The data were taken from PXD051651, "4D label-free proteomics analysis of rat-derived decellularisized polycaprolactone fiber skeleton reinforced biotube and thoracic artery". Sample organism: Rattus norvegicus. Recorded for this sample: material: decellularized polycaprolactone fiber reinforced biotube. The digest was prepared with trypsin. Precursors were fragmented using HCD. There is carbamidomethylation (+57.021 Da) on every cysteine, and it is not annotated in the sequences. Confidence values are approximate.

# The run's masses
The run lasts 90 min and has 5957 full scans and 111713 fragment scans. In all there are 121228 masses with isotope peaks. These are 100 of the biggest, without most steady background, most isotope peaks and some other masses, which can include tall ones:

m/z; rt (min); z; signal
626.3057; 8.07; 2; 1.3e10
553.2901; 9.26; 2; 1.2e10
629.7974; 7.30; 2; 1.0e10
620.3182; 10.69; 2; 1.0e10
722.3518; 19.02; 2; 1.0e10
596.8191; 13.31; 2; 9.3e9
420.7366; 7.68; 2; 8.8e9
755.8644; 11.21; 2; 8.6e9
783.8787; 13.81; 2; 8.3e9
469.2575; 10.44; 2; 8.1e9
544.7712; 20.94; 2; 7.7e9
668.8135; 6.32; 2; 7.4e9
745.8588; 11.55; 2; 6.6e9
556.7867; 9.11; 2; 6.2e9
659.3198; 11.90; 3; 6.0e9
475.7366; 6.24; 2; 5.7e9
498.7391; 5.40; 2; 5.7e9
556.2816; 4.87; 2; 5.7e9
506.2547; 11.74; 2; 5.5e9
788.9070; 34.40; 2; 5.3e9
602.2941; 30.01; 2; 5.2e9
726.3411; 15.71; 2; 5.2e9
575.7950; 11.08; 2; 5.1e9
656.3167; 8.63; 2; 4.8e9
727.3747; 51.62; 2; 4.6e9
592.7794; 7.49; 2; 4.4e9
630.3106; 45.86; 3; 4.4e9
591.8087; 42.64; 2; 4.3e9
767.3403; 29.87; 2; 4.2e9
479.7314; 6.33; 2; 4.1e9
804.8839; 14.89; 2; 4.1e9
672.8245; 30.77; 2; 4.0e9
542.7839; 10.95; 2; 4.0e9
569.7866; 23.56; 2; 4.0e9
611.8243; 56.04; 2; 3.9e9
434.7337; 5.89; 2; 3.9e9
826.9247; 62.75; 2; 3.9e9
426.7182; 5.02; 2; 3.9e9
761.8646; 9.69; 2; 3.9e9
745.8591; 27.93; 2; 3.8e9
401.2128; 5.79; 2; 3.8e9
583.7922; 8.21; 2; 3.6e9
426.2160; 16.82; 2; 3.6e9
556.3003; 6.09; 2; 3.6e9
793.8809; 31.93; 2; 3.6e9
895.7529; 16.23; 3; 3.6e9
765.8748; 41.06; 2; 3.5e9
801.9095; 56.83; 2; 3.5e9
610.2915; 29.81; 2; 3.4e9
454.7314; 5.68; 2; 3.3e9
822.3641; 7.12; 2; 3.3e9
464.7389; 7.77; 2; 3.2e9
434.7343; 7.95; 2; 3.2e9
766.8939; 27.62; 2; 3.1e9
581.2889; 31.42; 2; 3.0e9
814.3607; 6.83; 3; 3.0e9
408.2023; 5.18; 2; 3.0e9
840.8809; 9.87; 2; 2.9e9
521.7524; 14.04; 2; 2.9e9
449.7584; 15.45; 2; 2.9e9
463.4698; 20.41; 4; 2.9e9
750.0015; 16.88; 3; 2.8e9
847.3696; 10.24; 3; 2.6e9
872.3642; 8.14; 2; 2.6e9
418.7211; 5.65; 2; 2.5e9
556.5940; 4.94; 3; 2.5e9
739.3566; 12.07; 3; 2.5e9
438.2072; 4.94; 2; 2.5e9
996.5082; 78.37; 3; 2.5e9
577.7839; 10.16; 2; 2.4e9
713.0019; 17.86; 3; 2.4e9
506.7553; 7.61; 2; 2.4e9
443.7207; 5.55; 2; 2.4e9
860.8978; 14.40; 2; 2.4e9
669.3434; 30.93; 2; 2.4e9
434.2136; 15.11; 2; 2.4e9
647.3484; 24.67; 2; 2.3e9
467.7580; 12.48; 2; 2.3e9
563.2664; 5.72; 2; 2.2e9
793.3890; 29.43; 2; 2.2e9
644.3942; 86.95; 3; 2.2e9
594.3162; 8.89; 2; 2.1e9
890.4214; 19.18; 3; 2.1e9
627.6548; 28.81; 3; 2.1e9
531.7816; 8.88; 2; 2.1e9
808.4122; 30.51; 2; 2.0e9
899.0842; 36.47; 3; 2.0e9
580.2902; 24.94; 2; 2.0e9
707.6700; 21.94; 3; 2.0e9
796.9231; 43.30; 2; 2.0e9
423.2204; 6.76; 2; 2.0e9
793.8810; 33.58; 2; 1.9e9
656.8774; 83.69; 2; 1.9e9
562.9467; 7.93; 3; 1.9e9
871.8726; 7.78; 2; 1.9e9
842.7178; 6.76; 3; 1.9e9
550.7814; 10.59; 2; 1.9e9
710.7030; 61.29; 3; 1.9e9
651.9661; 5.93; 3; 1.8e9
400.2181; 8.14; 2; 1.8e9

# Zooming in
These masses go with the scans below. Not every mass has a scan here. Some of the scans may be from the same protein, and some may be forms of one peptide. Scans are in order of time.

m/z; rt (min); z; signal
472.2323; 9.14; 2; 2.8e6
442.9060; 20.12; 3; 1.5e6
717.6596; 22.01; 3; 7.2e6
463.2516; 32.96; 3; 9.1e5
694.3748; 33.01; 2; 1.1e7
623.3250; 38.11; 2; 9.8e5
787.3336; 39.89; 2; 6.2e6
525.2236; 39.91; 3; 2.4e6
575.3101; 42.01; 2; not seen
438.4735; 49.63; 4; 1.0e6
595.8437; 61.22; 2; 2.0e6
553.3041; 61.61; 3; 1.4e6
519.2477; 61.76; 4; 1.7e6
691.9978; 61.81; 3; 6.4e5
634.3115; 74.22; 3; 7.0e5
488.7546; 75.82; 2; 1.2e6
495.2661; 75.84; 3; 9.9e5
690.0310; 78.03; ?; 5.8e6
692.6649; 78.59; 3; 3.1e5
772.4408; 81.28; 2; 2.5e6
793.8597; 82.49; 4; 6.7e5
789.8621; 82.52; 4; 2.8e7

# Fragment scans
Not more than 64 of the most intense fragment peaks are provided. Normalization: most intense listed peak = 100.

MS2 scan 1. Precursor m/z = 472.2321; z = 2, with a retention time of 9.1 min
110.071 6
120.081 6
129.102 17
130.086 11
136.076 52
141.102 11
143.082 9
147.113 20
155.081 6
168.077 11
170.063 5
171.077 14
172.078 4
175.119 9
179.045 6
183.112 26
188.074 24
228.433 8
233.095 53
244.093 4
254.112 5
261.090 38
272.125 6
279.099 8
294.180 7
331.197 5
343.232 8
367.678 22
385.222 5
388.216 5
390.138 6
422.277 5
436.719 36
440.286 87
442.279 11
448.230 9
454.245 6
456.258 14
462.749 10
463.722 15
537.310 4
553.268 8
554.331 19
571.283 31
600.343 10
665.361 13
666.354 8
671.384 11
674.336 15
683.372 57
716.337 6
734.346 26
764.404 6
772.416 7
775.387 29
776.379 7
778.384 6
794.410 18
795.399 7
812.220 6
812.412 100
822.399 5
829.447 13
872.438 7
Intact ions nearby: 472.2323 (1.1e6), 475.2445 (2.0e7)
Sequence: MEENPPVK
Assignment confidence: almost certain, 99%
Fragment assignments: {"y1-18": 129.102, "y1-17": 130.086, "y1": 147.113, "a2": 233.095, "int. EN": 244.093, "b2": 261.090, "int. PPV": 294.180, "y3": 343.232, "y4-18": 422.277, "y4": 440.286, "p-17^2": 463.722, "y5": 554.331, "y6-18": 665.361, "y6": 683.372, "y7-18": 794.410, "y7": 812.412}
Another precursor seems to contribute: APTDIDSPK [z=2] - y3 331.197, y6 674.336, y7 775.387, y8 872.438

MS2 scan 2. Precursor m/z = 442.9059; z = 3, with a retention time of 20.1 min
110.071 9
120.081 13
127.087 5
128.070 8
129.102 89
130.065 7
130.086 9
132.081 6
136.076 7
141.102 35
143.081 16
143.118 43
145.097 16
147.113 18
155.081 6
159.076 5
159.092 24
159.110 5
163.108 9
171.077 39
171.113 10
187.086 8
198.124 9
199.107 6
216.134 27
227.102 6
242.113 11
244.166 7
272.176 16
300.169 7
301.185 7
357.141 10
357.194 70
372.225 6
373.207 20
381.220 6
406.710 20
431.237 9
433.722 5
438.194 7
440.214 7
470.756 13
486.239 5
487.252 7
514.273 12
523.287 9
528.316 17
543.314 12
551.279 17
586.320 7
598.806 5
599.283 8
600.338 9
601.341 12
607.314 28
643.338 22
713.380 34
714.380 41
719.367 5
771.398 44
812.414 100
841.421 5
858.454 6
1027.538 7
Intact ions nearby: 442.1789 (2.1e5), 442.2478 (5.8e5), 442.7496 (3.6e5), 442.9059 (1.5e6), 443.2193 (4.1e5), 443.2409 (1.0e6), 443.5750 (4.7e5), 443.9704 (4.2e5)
Sequence: LWSKPEVNPEK
Assignment confidence: almost certain, 99%
Fragment assignments: {"y1-18": 129.102, "y1-17": 130.086, "y1": 147.113, "W immonium": 159.092, "a2": 272.176, "b2": 300.169, "y3": 373.207, "y7^2": 406.710, "int. PEVN": 440.214, "y8^2": 470.756, "y4": 487.252, "y9^2": 514.273, "y5": 586.320, "y10-17^2": 598.806, "y10^2": 607.314, "y7": 812.414, "y9": 1027.538}

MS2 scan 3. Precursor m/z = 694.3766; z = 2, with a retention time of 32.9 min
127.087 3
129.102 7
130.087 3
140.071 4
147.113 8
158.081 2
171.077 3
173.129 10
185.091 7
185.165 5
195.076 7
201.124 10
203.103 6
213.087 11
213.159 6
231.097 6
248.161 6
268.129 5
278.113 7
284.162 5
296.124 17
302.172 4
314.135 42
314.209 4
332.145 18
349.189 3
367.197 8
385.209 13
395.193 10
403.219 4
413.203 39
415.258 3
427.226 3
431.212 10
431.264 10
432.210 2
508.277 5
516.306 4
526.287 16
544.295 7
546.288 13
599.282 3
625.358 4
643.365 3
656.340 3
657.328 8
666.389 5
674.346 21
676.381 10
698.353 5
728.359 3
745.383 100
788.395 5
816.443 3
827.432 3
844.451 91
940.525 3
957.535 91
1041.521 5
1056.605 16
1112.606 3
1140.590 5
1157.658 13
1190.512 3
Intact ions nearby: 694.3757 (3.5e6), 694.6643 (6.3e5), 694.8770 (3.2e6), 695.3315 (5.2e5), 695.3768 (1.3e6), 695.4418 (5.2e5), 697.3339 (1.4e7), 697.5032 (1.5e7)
Sequence: ETTVLVAQDGNIK
Assignment confidence: almost certain, 99%
Fragment assignments: {"y1-18": 129.102, "y1-17": 130.087, "y1": 147.113, "int. TV-28": 173.129, "int. VL-28": 185.165, "int. TV": 201.124, "a2": 203.103, "b2-18": 213.087, "int. VL": 213.159, "b2": 231.097, "int. TTV-18": 284.162, "int. TTV": 302.172, "b3-18": 314.135, "int. TVL": 314.209, "b3": 332.145, "a4": 403.219, "b4-18": 413.203, "b4": 431.212, "y4": 431.264, "b5-18": 526.287, "b5": 544.295, "y5": 546.288, "b6-18": 625.358, "b6": 643.365, "y6-18": 656.340, "y6": 674.346, "y7-17": 728.359, "y7": 745.383, "y8-17": 827.432, "y8": 844.451, "y9": 957.535, "y10": 1056.605, "y11": 1157.658}

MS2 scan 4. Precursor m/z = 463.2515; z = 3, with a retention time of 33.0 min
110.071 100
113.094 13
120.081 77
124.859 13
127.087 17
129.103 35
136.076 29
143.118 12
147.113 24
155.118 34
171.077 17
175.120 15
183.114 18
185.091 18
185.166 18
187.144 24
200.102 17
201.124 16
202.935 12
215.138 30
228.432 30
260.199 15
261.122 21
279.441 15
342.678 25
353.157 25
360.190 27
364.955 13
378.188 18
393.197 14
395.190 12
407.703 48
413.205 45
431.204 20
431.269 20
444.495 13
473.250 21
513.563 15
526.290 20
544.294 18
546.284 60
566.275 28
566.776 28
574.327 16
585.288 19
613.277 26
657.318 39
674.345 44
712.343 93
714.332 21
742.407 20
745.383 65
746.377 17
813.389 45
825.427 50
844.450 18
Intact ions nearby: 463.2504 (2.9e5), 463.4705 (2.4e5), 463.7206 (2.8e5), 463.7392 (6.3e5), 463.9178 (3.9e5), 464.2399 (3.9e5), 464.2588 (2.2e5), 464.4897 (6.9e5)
Same neutral mass as scan 3, at another charge and at about the same time. The peaks in common include that scan's b5, y1, y4, y5, y6, y7 and y8.
Sequence: ETTVLVAQDGNIK
Assignment confidence: almost certain, 99%
Fragment assignments: {"y1-18": 129.103, "y1": 147.113, "y2": 260.199, "b4-18": 413.205, "y4": 431.269, "b5-18": 526.290, "b5": 544.294, "y5": 546.284, "y6-17": 657.318, "y6": 674.345, "y7": 745.383, "b8-17": 825.427, "y8": 844.450}

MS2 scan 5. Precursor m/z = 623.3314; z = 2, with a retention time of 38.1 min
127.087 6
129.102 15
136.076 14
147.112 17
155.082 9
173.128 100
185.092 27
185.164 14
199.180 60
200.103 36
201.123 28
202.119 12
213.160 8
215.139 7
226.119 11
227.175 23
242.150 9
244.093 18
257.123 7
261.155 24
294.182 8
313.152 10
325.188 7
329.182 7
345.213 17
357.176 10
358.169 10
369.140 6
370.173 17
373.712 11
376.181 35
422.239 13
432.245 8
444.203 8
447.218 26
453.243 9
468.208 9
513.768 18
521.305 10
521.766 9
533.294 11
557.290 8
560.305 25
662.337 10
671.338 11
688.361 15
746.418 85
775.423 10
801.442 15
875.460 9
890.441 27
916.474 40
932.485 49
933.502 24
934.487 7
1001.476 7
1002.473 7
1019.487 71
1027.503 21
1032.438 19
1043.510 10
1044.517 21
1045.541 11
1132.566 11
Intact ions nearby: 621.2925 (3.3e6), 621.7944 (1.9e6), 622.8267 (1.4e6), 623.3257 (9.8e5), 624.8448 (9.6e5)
Sequence: LLEDLETSPTK
Assignment confidence: almost certain, 99%
Fragment assignments: {"y1-18": 129.102, "y1": 147.112, "a2": 199.180, "b2": 227.175, "y3": 345.213, "y4": 432.245, "y5": 533.294, "y6": 662.337, "y7": 775.423, "y8": 890.441, "y9-18": 1001.476, "y9-17": 1002.473, "y9": 1019.487, "y10": 1132.566}

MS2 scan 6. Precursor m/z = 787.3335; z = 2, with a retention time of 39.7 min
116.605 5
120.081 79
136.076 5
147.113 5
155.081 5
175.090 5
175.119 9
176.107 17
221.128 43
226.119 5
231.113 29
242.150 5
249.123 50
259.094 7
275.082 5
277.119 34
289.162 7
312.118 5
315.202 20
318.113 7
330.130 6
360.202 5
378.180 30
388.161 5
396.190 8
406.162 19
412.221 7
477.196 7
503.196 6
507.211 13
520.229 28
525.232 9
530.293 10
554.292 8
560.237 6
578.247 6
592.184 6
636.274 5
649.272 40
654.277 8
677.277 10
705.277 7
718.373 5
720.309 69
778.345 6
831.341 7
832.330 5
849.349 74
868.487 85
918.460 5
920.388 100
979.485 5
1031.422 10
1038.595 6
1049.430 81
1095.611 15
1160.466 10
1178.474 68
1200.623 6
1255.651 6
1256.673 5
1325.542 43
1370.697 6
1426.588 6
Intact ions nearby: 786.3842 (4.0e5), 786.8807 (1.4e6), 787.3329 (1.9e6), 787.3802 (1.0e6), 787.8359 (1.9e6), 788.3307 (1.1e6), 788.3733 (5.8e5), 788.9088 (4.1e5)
Sequence: FTFEEAEAECANR
Assignment confidence: almost certain, 99%
Fragment assignments: {"F immonium": 120.081, "y1": 175.119, "a2": 221.128, "b2-18": 231.113, "b2": 249.123, "int. EE": 259.094, "int. FE": 277.119, "y2": 289.162, "int. EEA-18": 312.118, "int. EEA": 330.130, "y3": 360.202, "b3-18": 378.180, "b3": 396.190, "int. FEE": 406.162, "int. FEEA": 477.196, "int. TFEE": 507.211, "y4": 520.229, "b4": 525.232, "y5": 649.272, "b5": 654.277, "y6": 720.309, "y7-18": 831.341, "y7-17": 832.330, "y7": 849.349, "y8": 920.388, "y9-18": 1031.422, "y9": 1049.430, "y10-18": 1160.466, "y10": 1178.474, "y11": 1325.542, "y12": 1426.588}
Another precursor seems to contribute: MADCGGLPQISQPAK [z=2] - y1 147.113, y3 315.202, b3 318.113, y5 530.293, b6 592.184, y8 868.487, y10 1038.595, y11 1095.611, y12 1255.651

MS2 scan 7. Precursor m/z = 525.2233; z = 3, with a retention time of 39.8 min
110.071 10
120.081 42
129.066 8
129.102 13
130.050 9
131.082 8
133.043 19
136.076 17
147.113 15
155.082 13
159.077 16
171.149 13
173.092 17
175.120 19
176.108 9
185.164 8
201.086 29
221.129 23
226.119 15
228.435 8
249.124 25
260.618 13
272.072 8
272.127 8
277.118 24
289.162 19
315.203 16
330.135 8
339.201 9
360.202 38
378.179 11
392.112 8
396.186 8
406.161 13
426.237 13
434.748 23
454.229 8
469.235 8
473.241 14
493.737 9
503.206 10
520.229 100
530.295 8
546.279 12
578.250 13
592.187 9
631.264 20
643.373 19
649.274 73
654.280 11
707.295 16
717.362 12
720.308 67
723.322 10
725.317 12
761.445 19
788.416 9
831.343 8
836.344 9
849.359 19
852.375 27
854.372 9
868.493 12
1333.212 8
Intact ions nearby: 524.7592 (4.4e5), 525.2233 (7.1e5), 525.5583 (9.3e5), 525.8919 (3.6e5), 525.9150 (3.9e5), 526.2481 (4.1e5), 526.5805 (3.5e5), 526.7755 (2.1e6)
Same neutral mass as scan 6, in a different charge state and at about the same time. Shared peaks include scan 6's b5, y1, y2, y3, y4, y5, y6 and y7.
Sequence: FTFEEAEAECANR
Assignment confidence: almost certain, 99%
Fragment assignments: {"F immonium": 120.081, "C(cam) immonium": 133.043, "int. EA-28": 173.092, "y1": 175.120, "int. EA": 201.086, "a2": 221.129, "b2": 249.124, "y4^2": 260.618, "int. FE": 277.118, "y2": 289.162, "y3": 360.202, "b3-18": 378.179, "b3": 396.186, "int. FEE": 406.161, "y4-17": 503.206, "y4": 520.229, "y5-18": 631.264, "y5": 649.274, "b5": 654.280, "b6-18": 707.295, "y6": 720.308, "b6": 725.317, "y7-18": 831.343, "b7-18": 836.344, "y7": 849.359}

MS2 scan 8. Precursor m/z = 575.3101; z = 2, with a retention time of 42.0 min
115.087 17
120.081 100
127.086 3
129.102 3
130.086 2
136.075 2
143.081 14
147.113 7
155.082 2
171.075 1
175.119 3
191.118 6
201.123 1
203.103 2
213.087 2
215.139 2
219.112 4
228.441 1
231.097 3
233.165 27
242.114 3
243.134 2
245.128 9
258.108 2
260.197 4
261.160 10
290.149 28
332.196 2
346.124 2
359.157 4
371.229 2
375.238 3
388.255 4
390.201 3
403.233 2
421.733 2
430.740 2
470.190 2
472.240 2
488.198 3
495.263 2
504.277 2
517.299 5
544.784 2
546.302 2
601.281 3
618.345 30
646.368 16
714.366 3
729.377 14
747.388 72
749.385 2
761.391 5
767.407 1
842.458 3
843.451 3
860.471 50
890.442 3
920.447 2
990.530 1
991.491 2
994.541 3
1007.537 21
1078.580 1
Sequence: AAFLETEQLK
Assignment confidence: almost certain, 99%
Fragment assignments: {"a2": 115.087, "F immonium": 120.081, "y1-18": 129.102, "y1-17": 130.086, "b2": 143.081, "y1": 147.113, "int. AF-28": 191.118, "int. ET-28": 203.103, "int. ET-18": 213.087, "int. LE-28": 215.139, "int. AF": 219.112, "int. ET": 231.097, "int. FL-28": 233.165, "int. LE": 243.134, "int. EQ": 258.108, "y2": 260.197, "int. FL": 261.160, "b3": 290.149, "int. AFL": 332.196, "int. TEQ": 359.157, "y3-17": 371.229, "a4": 375.238, "y3": 388.255, "int. FLE": 390.201, "b4": 403.233, "y7-18^2": 421.733, "y7^2": 430.740, "int. TEQL": 472.240, "int. ETEQ": 488.198, "y8^2": 504.277, "y4": 517.299, "y5": 618.345, "y6-18": 729.377, "y6": 747.388, "y7-18": 842.458, "y7-17": 843.451, "y7": 860.471, "y8": 1007.537, "y9": 1078.580}

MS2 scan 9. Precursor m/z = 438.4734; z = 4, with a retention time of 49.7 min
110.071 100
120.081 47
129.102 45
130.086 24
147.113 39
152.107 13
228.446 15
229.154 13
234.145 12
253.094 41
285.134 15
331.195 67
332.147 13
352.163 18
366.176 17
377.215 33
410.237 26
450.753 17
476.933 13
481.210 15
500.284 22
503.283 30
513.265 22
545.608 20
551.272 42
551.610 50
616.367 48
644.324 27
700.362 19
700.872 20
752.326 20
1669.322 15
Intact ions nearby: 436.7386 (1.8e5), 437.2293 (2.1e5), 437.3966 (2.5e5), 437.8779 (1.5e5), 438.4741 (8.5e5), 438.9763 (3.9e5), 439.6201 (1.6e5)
Sequence: VDHLDGDVFHITAPSK
Assignment confidence: almost certain, 99%
Fragment assignments: {"H immonium": 110.071, "F immonium": 120.081, "y1-18": 129.102, "y1-17": 130.086, "y1": 147.113, "y2": 234.145, "int. DH": 253.094, "int. FH": 285.134, "y3": 331.195, "b3": 352.163, "int. DHL": 366.176, "y7^2": 377.215, "y8^2": 450.753, "y9^2": 500.284, "y5": 503.283, "y15^3": 551.272, "y15^3 M+1": 551.610, "y6": 616.367, "y13^2": 700.362, "b7": 752.326}

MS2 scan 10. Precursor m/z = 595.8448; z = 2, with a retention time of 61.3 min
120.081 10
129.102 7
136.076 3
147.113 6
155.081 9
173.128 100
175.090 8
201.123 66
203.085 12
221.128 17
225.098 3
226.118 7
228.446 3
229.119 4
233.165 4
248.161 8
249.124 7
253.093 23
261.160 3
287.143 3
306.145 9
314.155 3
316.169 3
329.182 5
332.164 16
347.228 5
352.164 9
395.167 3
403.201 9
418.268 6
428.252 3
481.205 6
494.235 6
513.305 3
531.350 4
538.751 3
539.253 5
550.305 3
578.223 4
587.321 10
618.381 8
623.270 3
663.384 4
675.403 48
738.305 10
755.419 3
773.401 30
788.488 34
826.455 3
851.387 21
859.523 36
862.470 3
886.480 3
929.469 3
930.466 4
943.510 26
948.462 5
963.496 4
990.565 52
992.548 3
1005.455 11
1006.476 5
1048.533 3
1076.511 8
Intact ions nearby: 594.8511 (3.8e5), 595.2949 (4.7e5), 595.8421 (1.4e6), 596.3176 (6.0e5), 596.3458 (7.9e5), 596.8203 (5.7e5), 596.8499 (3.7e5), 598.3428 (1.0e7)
Sequence: TVMALGSLAVTK
Assignment confidence: almost certain, 99%
Fragment assignments: {"y1-18": 129.102, "y1": 147.113, "a2": 173.128, "int. MA-28": 175.090, "b2": 201.123, "int. MA": 203.085, "y2": 248.161, "b3-18": 314.155, "int. MAL": 316.169, "int. ALGS": 329.182, "b3": 332.164, "y3": 347.228, "b4": 403.201, "y4": 418.268, "y5": 531.350, "y6": 618.381, "y7": 675.403, "b8-18": 755.419, "y8": 788.488, "b9-18": 826.455, "y9": 859.523, "y10": 990.565}

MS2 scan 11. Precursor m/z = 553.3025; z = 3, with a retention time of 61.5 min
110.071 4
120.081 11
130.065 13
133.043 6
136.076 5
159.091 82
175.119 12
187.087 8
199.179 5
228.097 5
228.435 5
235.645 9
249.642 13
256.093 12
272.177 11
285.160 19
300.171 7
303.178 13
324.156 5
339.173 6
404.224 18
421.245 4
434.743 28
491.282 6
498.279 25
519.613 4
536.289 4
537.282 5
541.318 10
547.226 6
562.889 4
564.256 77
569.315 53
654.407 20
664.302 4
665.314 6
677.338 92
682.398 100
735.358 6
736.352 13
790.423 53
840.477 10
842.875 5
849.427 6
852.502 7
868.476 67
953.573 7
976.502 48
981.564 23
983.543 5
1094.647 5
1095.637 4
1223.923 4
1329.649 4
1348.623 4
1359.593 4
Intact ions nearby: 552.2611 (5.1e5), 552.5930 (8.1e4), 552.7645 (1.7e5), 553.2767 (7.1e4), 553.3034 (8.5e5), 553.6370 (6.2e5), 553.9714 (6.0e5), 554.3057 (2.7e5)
Sequence: RVNQAIWLLCTGAR
Assignment confidence: almost certain, 99%
Fragment assignments: {"b2-17^2": 120.081, "C(cam) immonium": 133.043, "W immonium": 159.091, "y1": 175.119, "b4^2": 249.642, "int. IW-28": 272.177, "b5^2": 285.160, "int. IW": 300.171, "y3": 303.178, "y6^2": 339.173, "y4": 404.224, "b7^2": 434.743, "b8^2": 491.282, "b4": 498.279, "y9-18^2": 536.289, "a5": 541.318, "y5-17": 547.226, "y5": 564.256, "b5": 569.315, "a6": 654.407, "y6": 677.338, "b6": 682.398, "y7": 790.423, "a7": 840.477, "b7": 868.476, "a8": 953.573, "y8": 976.502, "b8": 981.564, "b9": 1094.647}

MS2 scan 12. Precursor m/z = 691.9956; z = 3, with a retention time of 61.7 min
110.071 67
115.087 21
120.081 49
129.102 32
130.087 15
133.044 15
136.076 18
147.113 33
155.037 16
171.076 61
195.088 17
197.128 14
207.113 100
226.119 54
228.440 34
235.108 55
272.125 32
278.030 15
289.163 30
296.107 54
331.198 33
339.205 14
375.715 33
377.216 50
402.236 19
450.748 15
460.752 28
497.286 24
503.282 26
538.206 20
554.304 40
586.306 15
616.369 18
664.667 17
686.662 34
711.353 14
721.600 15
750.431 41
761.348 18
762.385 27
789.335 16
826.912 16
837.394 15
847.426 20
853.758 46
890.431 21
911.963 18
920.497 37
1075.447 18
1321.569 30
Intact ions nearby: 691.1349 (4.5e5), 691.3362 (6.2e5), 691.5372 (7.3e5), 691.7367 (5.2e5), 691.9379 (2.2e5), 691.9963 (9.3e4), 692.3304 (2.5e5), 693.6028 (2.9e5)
Relative to scan 9, this peptide measures about 323.10 Da heavier. Recurring here: that scan's y1, y3, y5, y6, y7^2 and y8^2.
Sequence: CYVDHLDGDVFHITAPSK
Assignment confidence: almost certain, 99%
Fragment assignments: {"H immonium": 110.071, "F immonium": 120.081, "y1-18": 129.102, "y1-17": 130.087, "a1": 133.044, "Y immonium": 136.076, "y1": 147.113, "int. GDV": 272.125, "a2": 296.107, "y3": 331.198, "y7^2": 377.216, "y4": 402.236, "y8^2": 450.748, "int. VFHI": 497.286, "y5": 503.282, "b4": 538.206, "y11^2": 586.306, "y6": 616.369, "b11": 1321.569}

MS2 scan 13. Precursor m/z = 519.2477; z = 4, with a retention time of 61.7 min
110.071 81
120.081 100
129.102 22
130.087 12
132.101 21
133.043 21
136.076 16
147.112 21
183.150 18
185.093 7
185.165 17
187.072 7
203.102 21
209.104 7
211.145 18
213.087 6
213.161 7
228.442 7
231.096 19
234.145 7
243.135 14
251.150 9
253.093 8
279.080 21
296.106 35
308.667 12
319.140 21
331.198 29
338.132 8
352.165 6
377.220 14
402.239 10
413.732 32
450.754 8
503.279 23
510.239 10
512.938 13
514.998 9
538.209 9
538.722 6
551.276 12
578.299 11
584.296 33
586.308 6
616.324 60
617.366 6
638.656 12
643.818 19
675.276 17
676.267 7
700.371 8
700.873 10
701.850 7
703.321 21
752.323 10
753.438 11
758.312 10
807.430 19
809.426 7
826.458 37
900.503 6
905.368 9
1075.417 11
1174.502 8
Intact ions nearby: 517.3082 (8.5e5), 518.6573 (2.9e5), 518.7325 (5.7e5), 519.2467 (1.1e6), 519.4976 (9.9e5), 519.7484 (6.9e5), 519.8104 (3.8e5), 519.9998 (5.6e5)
The same neutral mass as scan 12, at another charge and at about the same time. Recurring here: scan 12's y1, y3, y4, y5, y7^2, y8^2 and y11^2.
Sequence: CYVDHLDGDVFHITAPSK
Assignment confidence: almost certain, 99%
Fragment assignments: {"H immonium": 110.071, "F immonium": 120.081, "y1-18": 129.102, "y1-17": 130.087, "a1": 133.043, "Y immonium": 136.076, "y1": 147.112, "int. PS": 185.093, "y2": 234.145, "y5-18^2": 243.135, "int. HL": 251.150, "int. DH": 253.093, "a2": 296.106, "y3": 331.198, "b5^2": 338.132, "int. VDH": 352.165, "y7^2": 377.220, "y4": 402.239, "y8^2": 450.754, "y5": 503.279, "y14^3": 512.938, "p-17^4": 514.998, "b9^2": 538.209, "y15^3": 551.276, "y16^3": 584.296, "y11^2": 586.308, "y17^3": 638.656, "y12^2": 643.818, "y13^2": 700.371, "y13^2 M+1": 700.873, "y7": 753.438, "y8": 900.503, "b9": 1075.417, "b10": 1174.502}

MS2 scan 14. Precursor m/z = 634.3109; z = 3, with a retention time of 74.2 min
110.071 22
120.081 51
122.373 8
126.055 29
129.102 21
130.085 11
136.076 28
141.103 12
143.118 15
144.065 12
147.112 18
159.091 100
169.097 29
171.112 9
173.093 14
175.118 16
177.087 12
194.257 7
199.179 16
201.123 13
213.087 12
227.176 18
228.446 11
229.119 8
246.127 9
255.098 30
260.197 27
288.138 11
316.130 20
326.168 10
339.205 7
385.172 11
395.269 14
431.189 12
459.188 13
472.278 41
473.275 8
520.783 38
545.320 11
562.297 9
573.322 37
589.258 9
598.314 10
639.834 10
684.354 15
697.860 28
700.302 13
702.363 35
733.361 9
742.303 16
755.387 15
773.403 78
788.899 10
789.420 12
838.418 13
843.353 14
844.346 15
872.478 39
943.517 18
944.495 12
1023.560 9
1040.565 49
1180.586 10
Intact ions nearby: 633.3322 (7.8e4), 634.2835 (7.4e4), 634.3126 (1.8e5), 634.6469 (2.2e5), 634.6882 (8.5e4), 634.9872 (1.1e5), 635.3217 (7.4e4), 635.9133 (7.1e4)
Sequence: (+42.01)-TEWETATPAVAETPDIK
Assignment confidence: almost certain, 99%
Fragment assignments: {"y1-18": 129.102, "y1-17": 130.085, "int. PA-28": 141.103, "int. AV-28": 143.118, "b1": 144.065, "y1": 147.112, "W immonium": 159.091, "int. PA": 169.097, "int. AV": 171.112, "int. TA": 173.093, "int. DI-28": 201.123, "int. PD": 213.087, "int. DI": 229.119, "b2-18": 255.098, "y2": 260.197, "int. EW": 316.130, "int. PAVA": 339.205, "a3": 431.189, "b3": 459.188, "y4": 472.278, "y10^2": 520.783, "y11-18^2": 562.297, "y5": 573.322, "y12-17^2": 598.314, "y6-18": 684.354, "y6": 702.363, "b6-18": 742.303, "y7-18": 755.387, "y7": 773.403, "b7-18": 843.353, "y8": 872.478, "y9": 943.517, "y10": 1040.565}

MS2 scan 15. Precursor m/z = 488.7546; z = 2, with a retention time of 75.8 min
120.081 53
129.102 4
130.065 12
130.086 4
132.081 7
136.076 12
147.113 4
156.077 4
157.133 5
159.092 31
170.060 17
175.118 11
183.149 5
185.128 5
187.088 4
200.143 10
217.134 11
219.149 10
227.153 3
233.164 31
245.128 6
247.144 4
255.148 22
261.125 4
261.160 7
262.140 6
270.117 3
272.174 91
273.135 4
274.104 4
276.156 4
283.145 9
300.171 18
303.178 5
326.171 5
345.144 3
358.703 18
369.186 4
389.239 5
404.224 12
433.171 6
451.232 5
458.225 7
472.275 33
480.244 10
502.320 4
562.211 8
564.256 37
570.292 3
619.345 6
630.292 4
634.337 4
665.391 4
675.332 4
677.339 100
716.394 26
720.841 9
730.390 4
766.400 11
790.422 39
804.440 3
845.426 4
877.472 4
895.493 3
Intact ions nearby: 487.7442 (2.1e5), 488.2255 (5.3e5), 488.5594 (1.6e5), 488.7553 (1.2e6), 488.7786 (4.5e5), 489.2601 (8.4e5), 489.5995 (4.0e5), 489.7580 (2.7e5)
Relative to scan 11, the neutral mass is about 681.39 Da lighter. The peaks in common include that scan's y1, y3, y4, y5, y6 and y7. Shifted by that mass: that scan's b8 to 300.171 (b2 here).
Sequence: WLLCTGAR
Assignment confidence: almost certain, 99%
Fragment assignments: {"W immonium": 159.092, "y1": 175.118, "a2": 272.174, "b2": 300.171, "y3": 303.178, "y4": 404.224, "p-17^2": 480.244, "y5": 564.256, "y6": 677.339, "y7": 790.422}

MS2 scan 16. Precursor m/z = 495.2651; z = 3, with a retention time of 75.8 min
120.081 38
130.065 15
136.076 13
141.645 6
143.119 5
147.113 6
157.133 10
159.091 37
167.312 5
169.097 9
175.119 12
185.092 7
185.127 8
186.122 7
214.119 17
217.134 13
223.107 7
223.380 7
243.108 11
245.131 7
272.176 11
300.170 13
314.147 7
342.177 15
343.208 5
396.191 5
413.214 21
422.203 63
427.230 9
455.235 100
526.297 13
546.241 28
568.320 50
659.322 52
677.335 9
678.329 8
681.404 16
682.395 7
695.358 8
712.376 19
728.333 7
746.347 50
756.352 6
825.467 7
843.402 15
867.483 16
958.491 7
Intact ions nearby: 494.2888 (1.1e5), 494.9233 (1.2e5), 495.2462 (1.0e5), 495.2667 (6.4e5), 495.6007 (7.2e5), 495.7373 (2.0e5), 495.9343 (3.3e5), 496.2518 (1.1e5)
Sequence: VNQAIWLLCT(-18.01)GAR
Assignment confidence: highly likely, 85%
Fragment assignments: {"W immonium": 159.091, "y1": 175.119, "a2": 186.122, "b2": 214.119, "int. NQA": 314.147, "b3": 342.177, "b4-17": 396.191, "b4": 413.214, "int. NQAI": 427.230, "b5": 526.297, "y5": 546.241, "y6": 659.322, "b6": 712.376, "b7": 825.467, "y8": 958.491}

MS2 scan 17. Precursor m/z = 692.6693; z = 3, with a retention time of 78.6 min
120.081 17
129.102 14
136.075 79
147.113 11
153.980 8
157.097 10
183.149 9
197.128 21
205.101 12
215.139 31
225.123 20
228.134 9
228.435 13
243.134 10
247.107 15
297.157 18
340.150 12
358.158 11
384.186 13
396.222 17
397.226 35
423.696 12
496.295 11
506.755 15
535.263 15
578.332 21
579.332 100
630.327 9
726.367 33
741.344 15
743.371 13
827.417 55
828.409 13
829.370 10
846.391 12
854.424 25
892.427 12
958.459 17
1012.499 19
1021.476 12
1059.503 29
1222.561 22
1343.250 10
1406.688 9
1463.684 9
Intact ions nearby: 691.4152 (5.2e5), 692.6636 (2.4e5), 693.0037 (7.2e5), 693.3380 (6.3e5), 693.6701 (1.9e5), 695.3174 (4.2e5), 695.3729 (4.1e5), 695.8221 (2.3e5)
Sequence: EIDPGTQLYTMTSSLEYK
Assignment confidence: almost certain, 99%
Fragment assignments: {"y1-18": 129.102, "Y immonium": 136.075, "y1": 147.113, "a2": 215.139, "b2-18": 225.123, "b2": 243.134, "b3-18": 340.150, "b3": 358.158, "int. PGTQ": 384.186, "y6": 726.367, "b7": 741.344, "y7": 827.417, "b8": 854.424, "y8": 958.459, "y9": 1059.503, "y10": 1222.561, "y12": 1463.684}

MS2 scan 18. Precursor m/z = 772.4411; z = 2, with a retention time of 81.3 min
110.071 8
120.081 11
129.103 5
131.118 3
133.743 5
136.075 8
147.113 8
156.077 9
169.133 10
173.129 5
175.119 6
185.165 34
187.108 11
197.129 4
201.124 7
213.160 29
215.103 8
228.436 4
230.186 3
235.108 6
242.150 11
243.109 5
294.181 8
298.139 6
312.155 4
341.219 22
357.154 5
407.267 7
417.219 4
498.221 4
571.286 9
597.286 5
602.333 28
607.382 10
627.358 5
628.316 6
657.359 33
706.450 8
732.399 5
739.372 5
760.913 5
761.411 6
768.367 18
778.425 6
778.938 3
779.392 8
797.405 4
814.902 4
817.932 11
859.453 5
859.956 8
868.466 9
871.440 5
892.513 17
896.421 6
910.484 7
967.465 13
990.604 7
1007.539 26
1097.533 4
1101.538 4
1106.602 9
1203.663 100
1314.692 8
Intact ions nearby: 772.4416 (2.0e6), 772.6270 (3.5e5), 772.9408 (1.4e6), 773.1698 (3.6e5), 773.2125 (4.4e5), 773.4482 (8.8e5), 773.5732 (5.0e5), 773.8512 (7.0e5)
Sequence: VLQPVDGEVSILFK
Assignment confidence: almost certain, 99%
Fragment assignments: {"F immonium": 120.081, "y1-18": 129.103, "y1": 147.113, "int. PV-28": 169.133, "int. SI-28": 173.129, "a2": 185.165, "int. VS": 187.108, "int. PV": 197.129, "int. SI": 201.124, "b2": 213.160, "int. VD": 215.103, "int. LQ": 242.150, "y2": 294.181, "int. PVD": 312.155, "b3": 341.219, "y3": 407.267, "int. PVDGE": 498.221, "int. PVDGEV": 597.286, "y11^2": 602.333, "y5": 607.382, "y12-18^2": 657.359, "y6": 706.450, "y8": 892.513, "y9": 1007.539, "y10": 1106.602, "y11": 1203.663, "y12-17": 1314.692}

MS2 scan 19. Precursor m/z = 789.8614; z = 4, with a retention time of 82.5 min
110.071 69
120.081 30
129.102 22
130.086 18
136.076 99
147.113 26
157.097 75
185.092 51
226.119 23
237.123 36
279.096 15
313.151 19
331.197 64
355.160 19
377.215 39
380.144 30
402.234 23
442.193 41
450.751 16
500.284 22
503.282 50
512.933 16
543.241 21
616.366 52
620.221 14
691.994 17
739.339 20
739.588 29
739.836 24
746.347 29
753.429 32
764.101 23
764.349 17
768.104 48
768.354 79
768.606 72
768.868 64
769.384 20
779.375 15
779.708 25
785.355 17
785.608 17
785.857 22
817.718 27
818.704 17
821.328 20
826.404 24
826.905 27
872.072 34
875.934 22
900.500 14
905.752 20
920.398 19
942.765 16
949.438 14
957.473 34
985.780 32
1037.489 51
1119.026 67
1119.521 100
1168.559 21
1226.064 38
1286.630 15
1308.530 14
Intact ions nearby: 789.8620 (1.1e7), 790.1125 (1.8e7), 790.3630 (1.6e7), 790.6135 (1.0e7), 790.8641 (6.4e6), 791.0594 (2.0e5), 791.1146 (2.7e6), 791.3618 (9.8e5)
Against scan 12, the neutral mass is about 1082.45 Da heavier. The peaks in common include that scan's y1, y3, y4, y5, y6, y7^2 and y8^2.
Sequence: SPQETYDVYCYVDHLDGDVFHITAPSK
Assignment confidence: almost certain, 99%
Fragment assignments: {"H immonium": 110.071, "F immonium": 120.081, "y1-18": 129.102, "y1-17": 130.086, "Y immonium": 136.076, "y1": 147.113, "a2": 157.097, "b2": 185.092, "int. PQ": 226.119, "int. YD": 279.096, "b3": 313.151, "y3": 331.197, "int. PQE": 355.160, "y7^2": 377.215, "int. TYD": 380.144, "y4": 402.234, "b4": 442.193, "y8^2": 450.751, "y9^2": 500.284, "y5": 503.282, "y14^3": 512.933, "b5": 543.241, "y6": 616.366, "y18^3": 691.994, "y19^3": 746.347, "y7": 753.429, "y26^4": 768.104, "y26^4 M+1": 768.354, "y26^4 M+2": 768.606, "y20^3": 779.375, "y20^3 M+1": 779.708, "p-18^4": 785.355, "p-17^4": 785.608, "p-17^4 M+1": 785.857, "y21^3": 817.718, "b7": 821.328, "y15^2": 826.404, "y15^2 M+1": 826.905, "y22^3": 872.072, "y16^2": 875.934, "y8": 900.500, "y23^3": 905.752, "b8": 920.398, "y17^2": 957.473, "y18^2": 1037.489, "y19^2": 1119.026, "y19^2 M+1": 1119.521, "y20^2": 1168.559, "y21^2": 1226.064, "y12": 1286.630}

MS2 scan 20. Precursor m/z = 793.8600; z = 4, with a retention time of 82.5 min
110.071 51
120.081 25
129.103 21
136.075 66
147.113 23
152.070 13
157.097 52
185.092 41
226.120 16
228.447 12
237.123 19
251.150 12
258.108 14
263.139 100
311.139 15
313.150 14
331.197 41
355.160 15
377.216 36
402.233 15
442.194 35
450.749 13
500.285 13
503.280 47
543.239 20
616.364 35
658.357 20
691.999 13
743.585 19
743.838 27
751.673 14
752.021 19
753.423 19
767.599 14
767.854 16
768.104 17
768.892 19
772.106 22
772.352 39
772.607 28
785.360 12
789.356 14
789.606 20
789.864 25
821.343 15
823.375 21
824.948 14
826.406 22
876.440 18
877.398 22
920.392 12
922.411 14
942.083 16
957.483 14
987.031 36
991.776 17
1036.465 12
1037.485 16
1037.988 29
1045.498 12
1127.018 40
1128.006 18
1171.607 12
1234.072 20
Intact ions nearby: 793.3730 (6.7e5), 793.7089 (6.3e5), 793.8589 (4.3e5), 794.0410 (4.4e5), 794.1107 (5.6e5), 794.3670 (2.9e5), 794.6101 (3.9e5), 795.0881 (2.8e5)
Sequence: no reliable match

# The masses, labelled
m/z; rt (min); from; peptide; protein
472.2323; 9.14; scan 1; MEENPPVK; Vcan
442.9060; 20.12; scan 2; LWSKPEVNPEK; Vcan
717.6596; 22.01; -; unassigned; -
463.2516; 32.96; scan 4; ETTVLVAQDGNIK; Vcan
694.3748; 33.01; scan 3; ETTVLVAQDGNIK; Vcan
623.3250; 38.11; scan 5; LLEDLETSPTK; Vcan
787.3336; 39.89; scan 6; FTFEEAEAECANR; Vcan
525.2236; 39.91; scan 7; FTFEEAEAECANR; Vcan
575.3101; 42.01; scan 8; AAFLETEQLK; Alcam
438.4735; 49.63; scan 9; VDHLDGDVFHITAPSK; Vcan
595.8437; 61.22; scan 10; TVMALGSLAVTK; Tagln
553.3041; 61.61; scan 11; RVNQAIWLLCTGAR; Rps5
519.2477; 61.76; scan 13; CYVDHLDGDVFHITAPSK; Vcan
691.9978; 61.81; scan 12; CYVDHLDGDVFHITAPSK; Vcan
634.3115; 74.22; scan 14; (+42.01)-TEWETATPAVAETPDIK; Rps5
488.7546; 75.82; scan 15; WLLCTGAR; Rps5
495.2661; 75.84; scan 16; VNQAIWLLCT(-18.01)GAR; Rps5
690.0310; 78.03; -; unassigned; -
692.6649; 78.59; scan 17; EIDPGTQLYTMTSSLEYK; Alcam
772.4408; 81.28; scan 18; VLQPVDGEVSILFK; Alcam
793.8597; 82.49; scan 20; unassigned; -
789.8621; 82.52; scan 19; SPQETYDVYCYVDHLDGDVFHITAPSK; Vcan

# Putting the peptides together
- Scans 1, 2, 3, 4, 5, 6, 7, 9, 12, 13 and 19: 8 peptides of Versican core protein (Fragments) (Vcan, Q9ERB4). These scans cover residues 26-33, 80-92, 234-273, 1451-1461 and 2260-2270 of its 2738 residues.
- Scans 8, 17 and 18: 3 peptides of CD166 antigen (Alcam, O35112). These scans cover residues 143-152, 176-189 and 191-208 of its 583 residues.
- Scans 11, 14, 15 and 16: 4 peptides of Small ribosomal subunit protein uS7 (Rps5, F7FP79). These scans cover residues 2-18 and 146-159 of its 204 residues.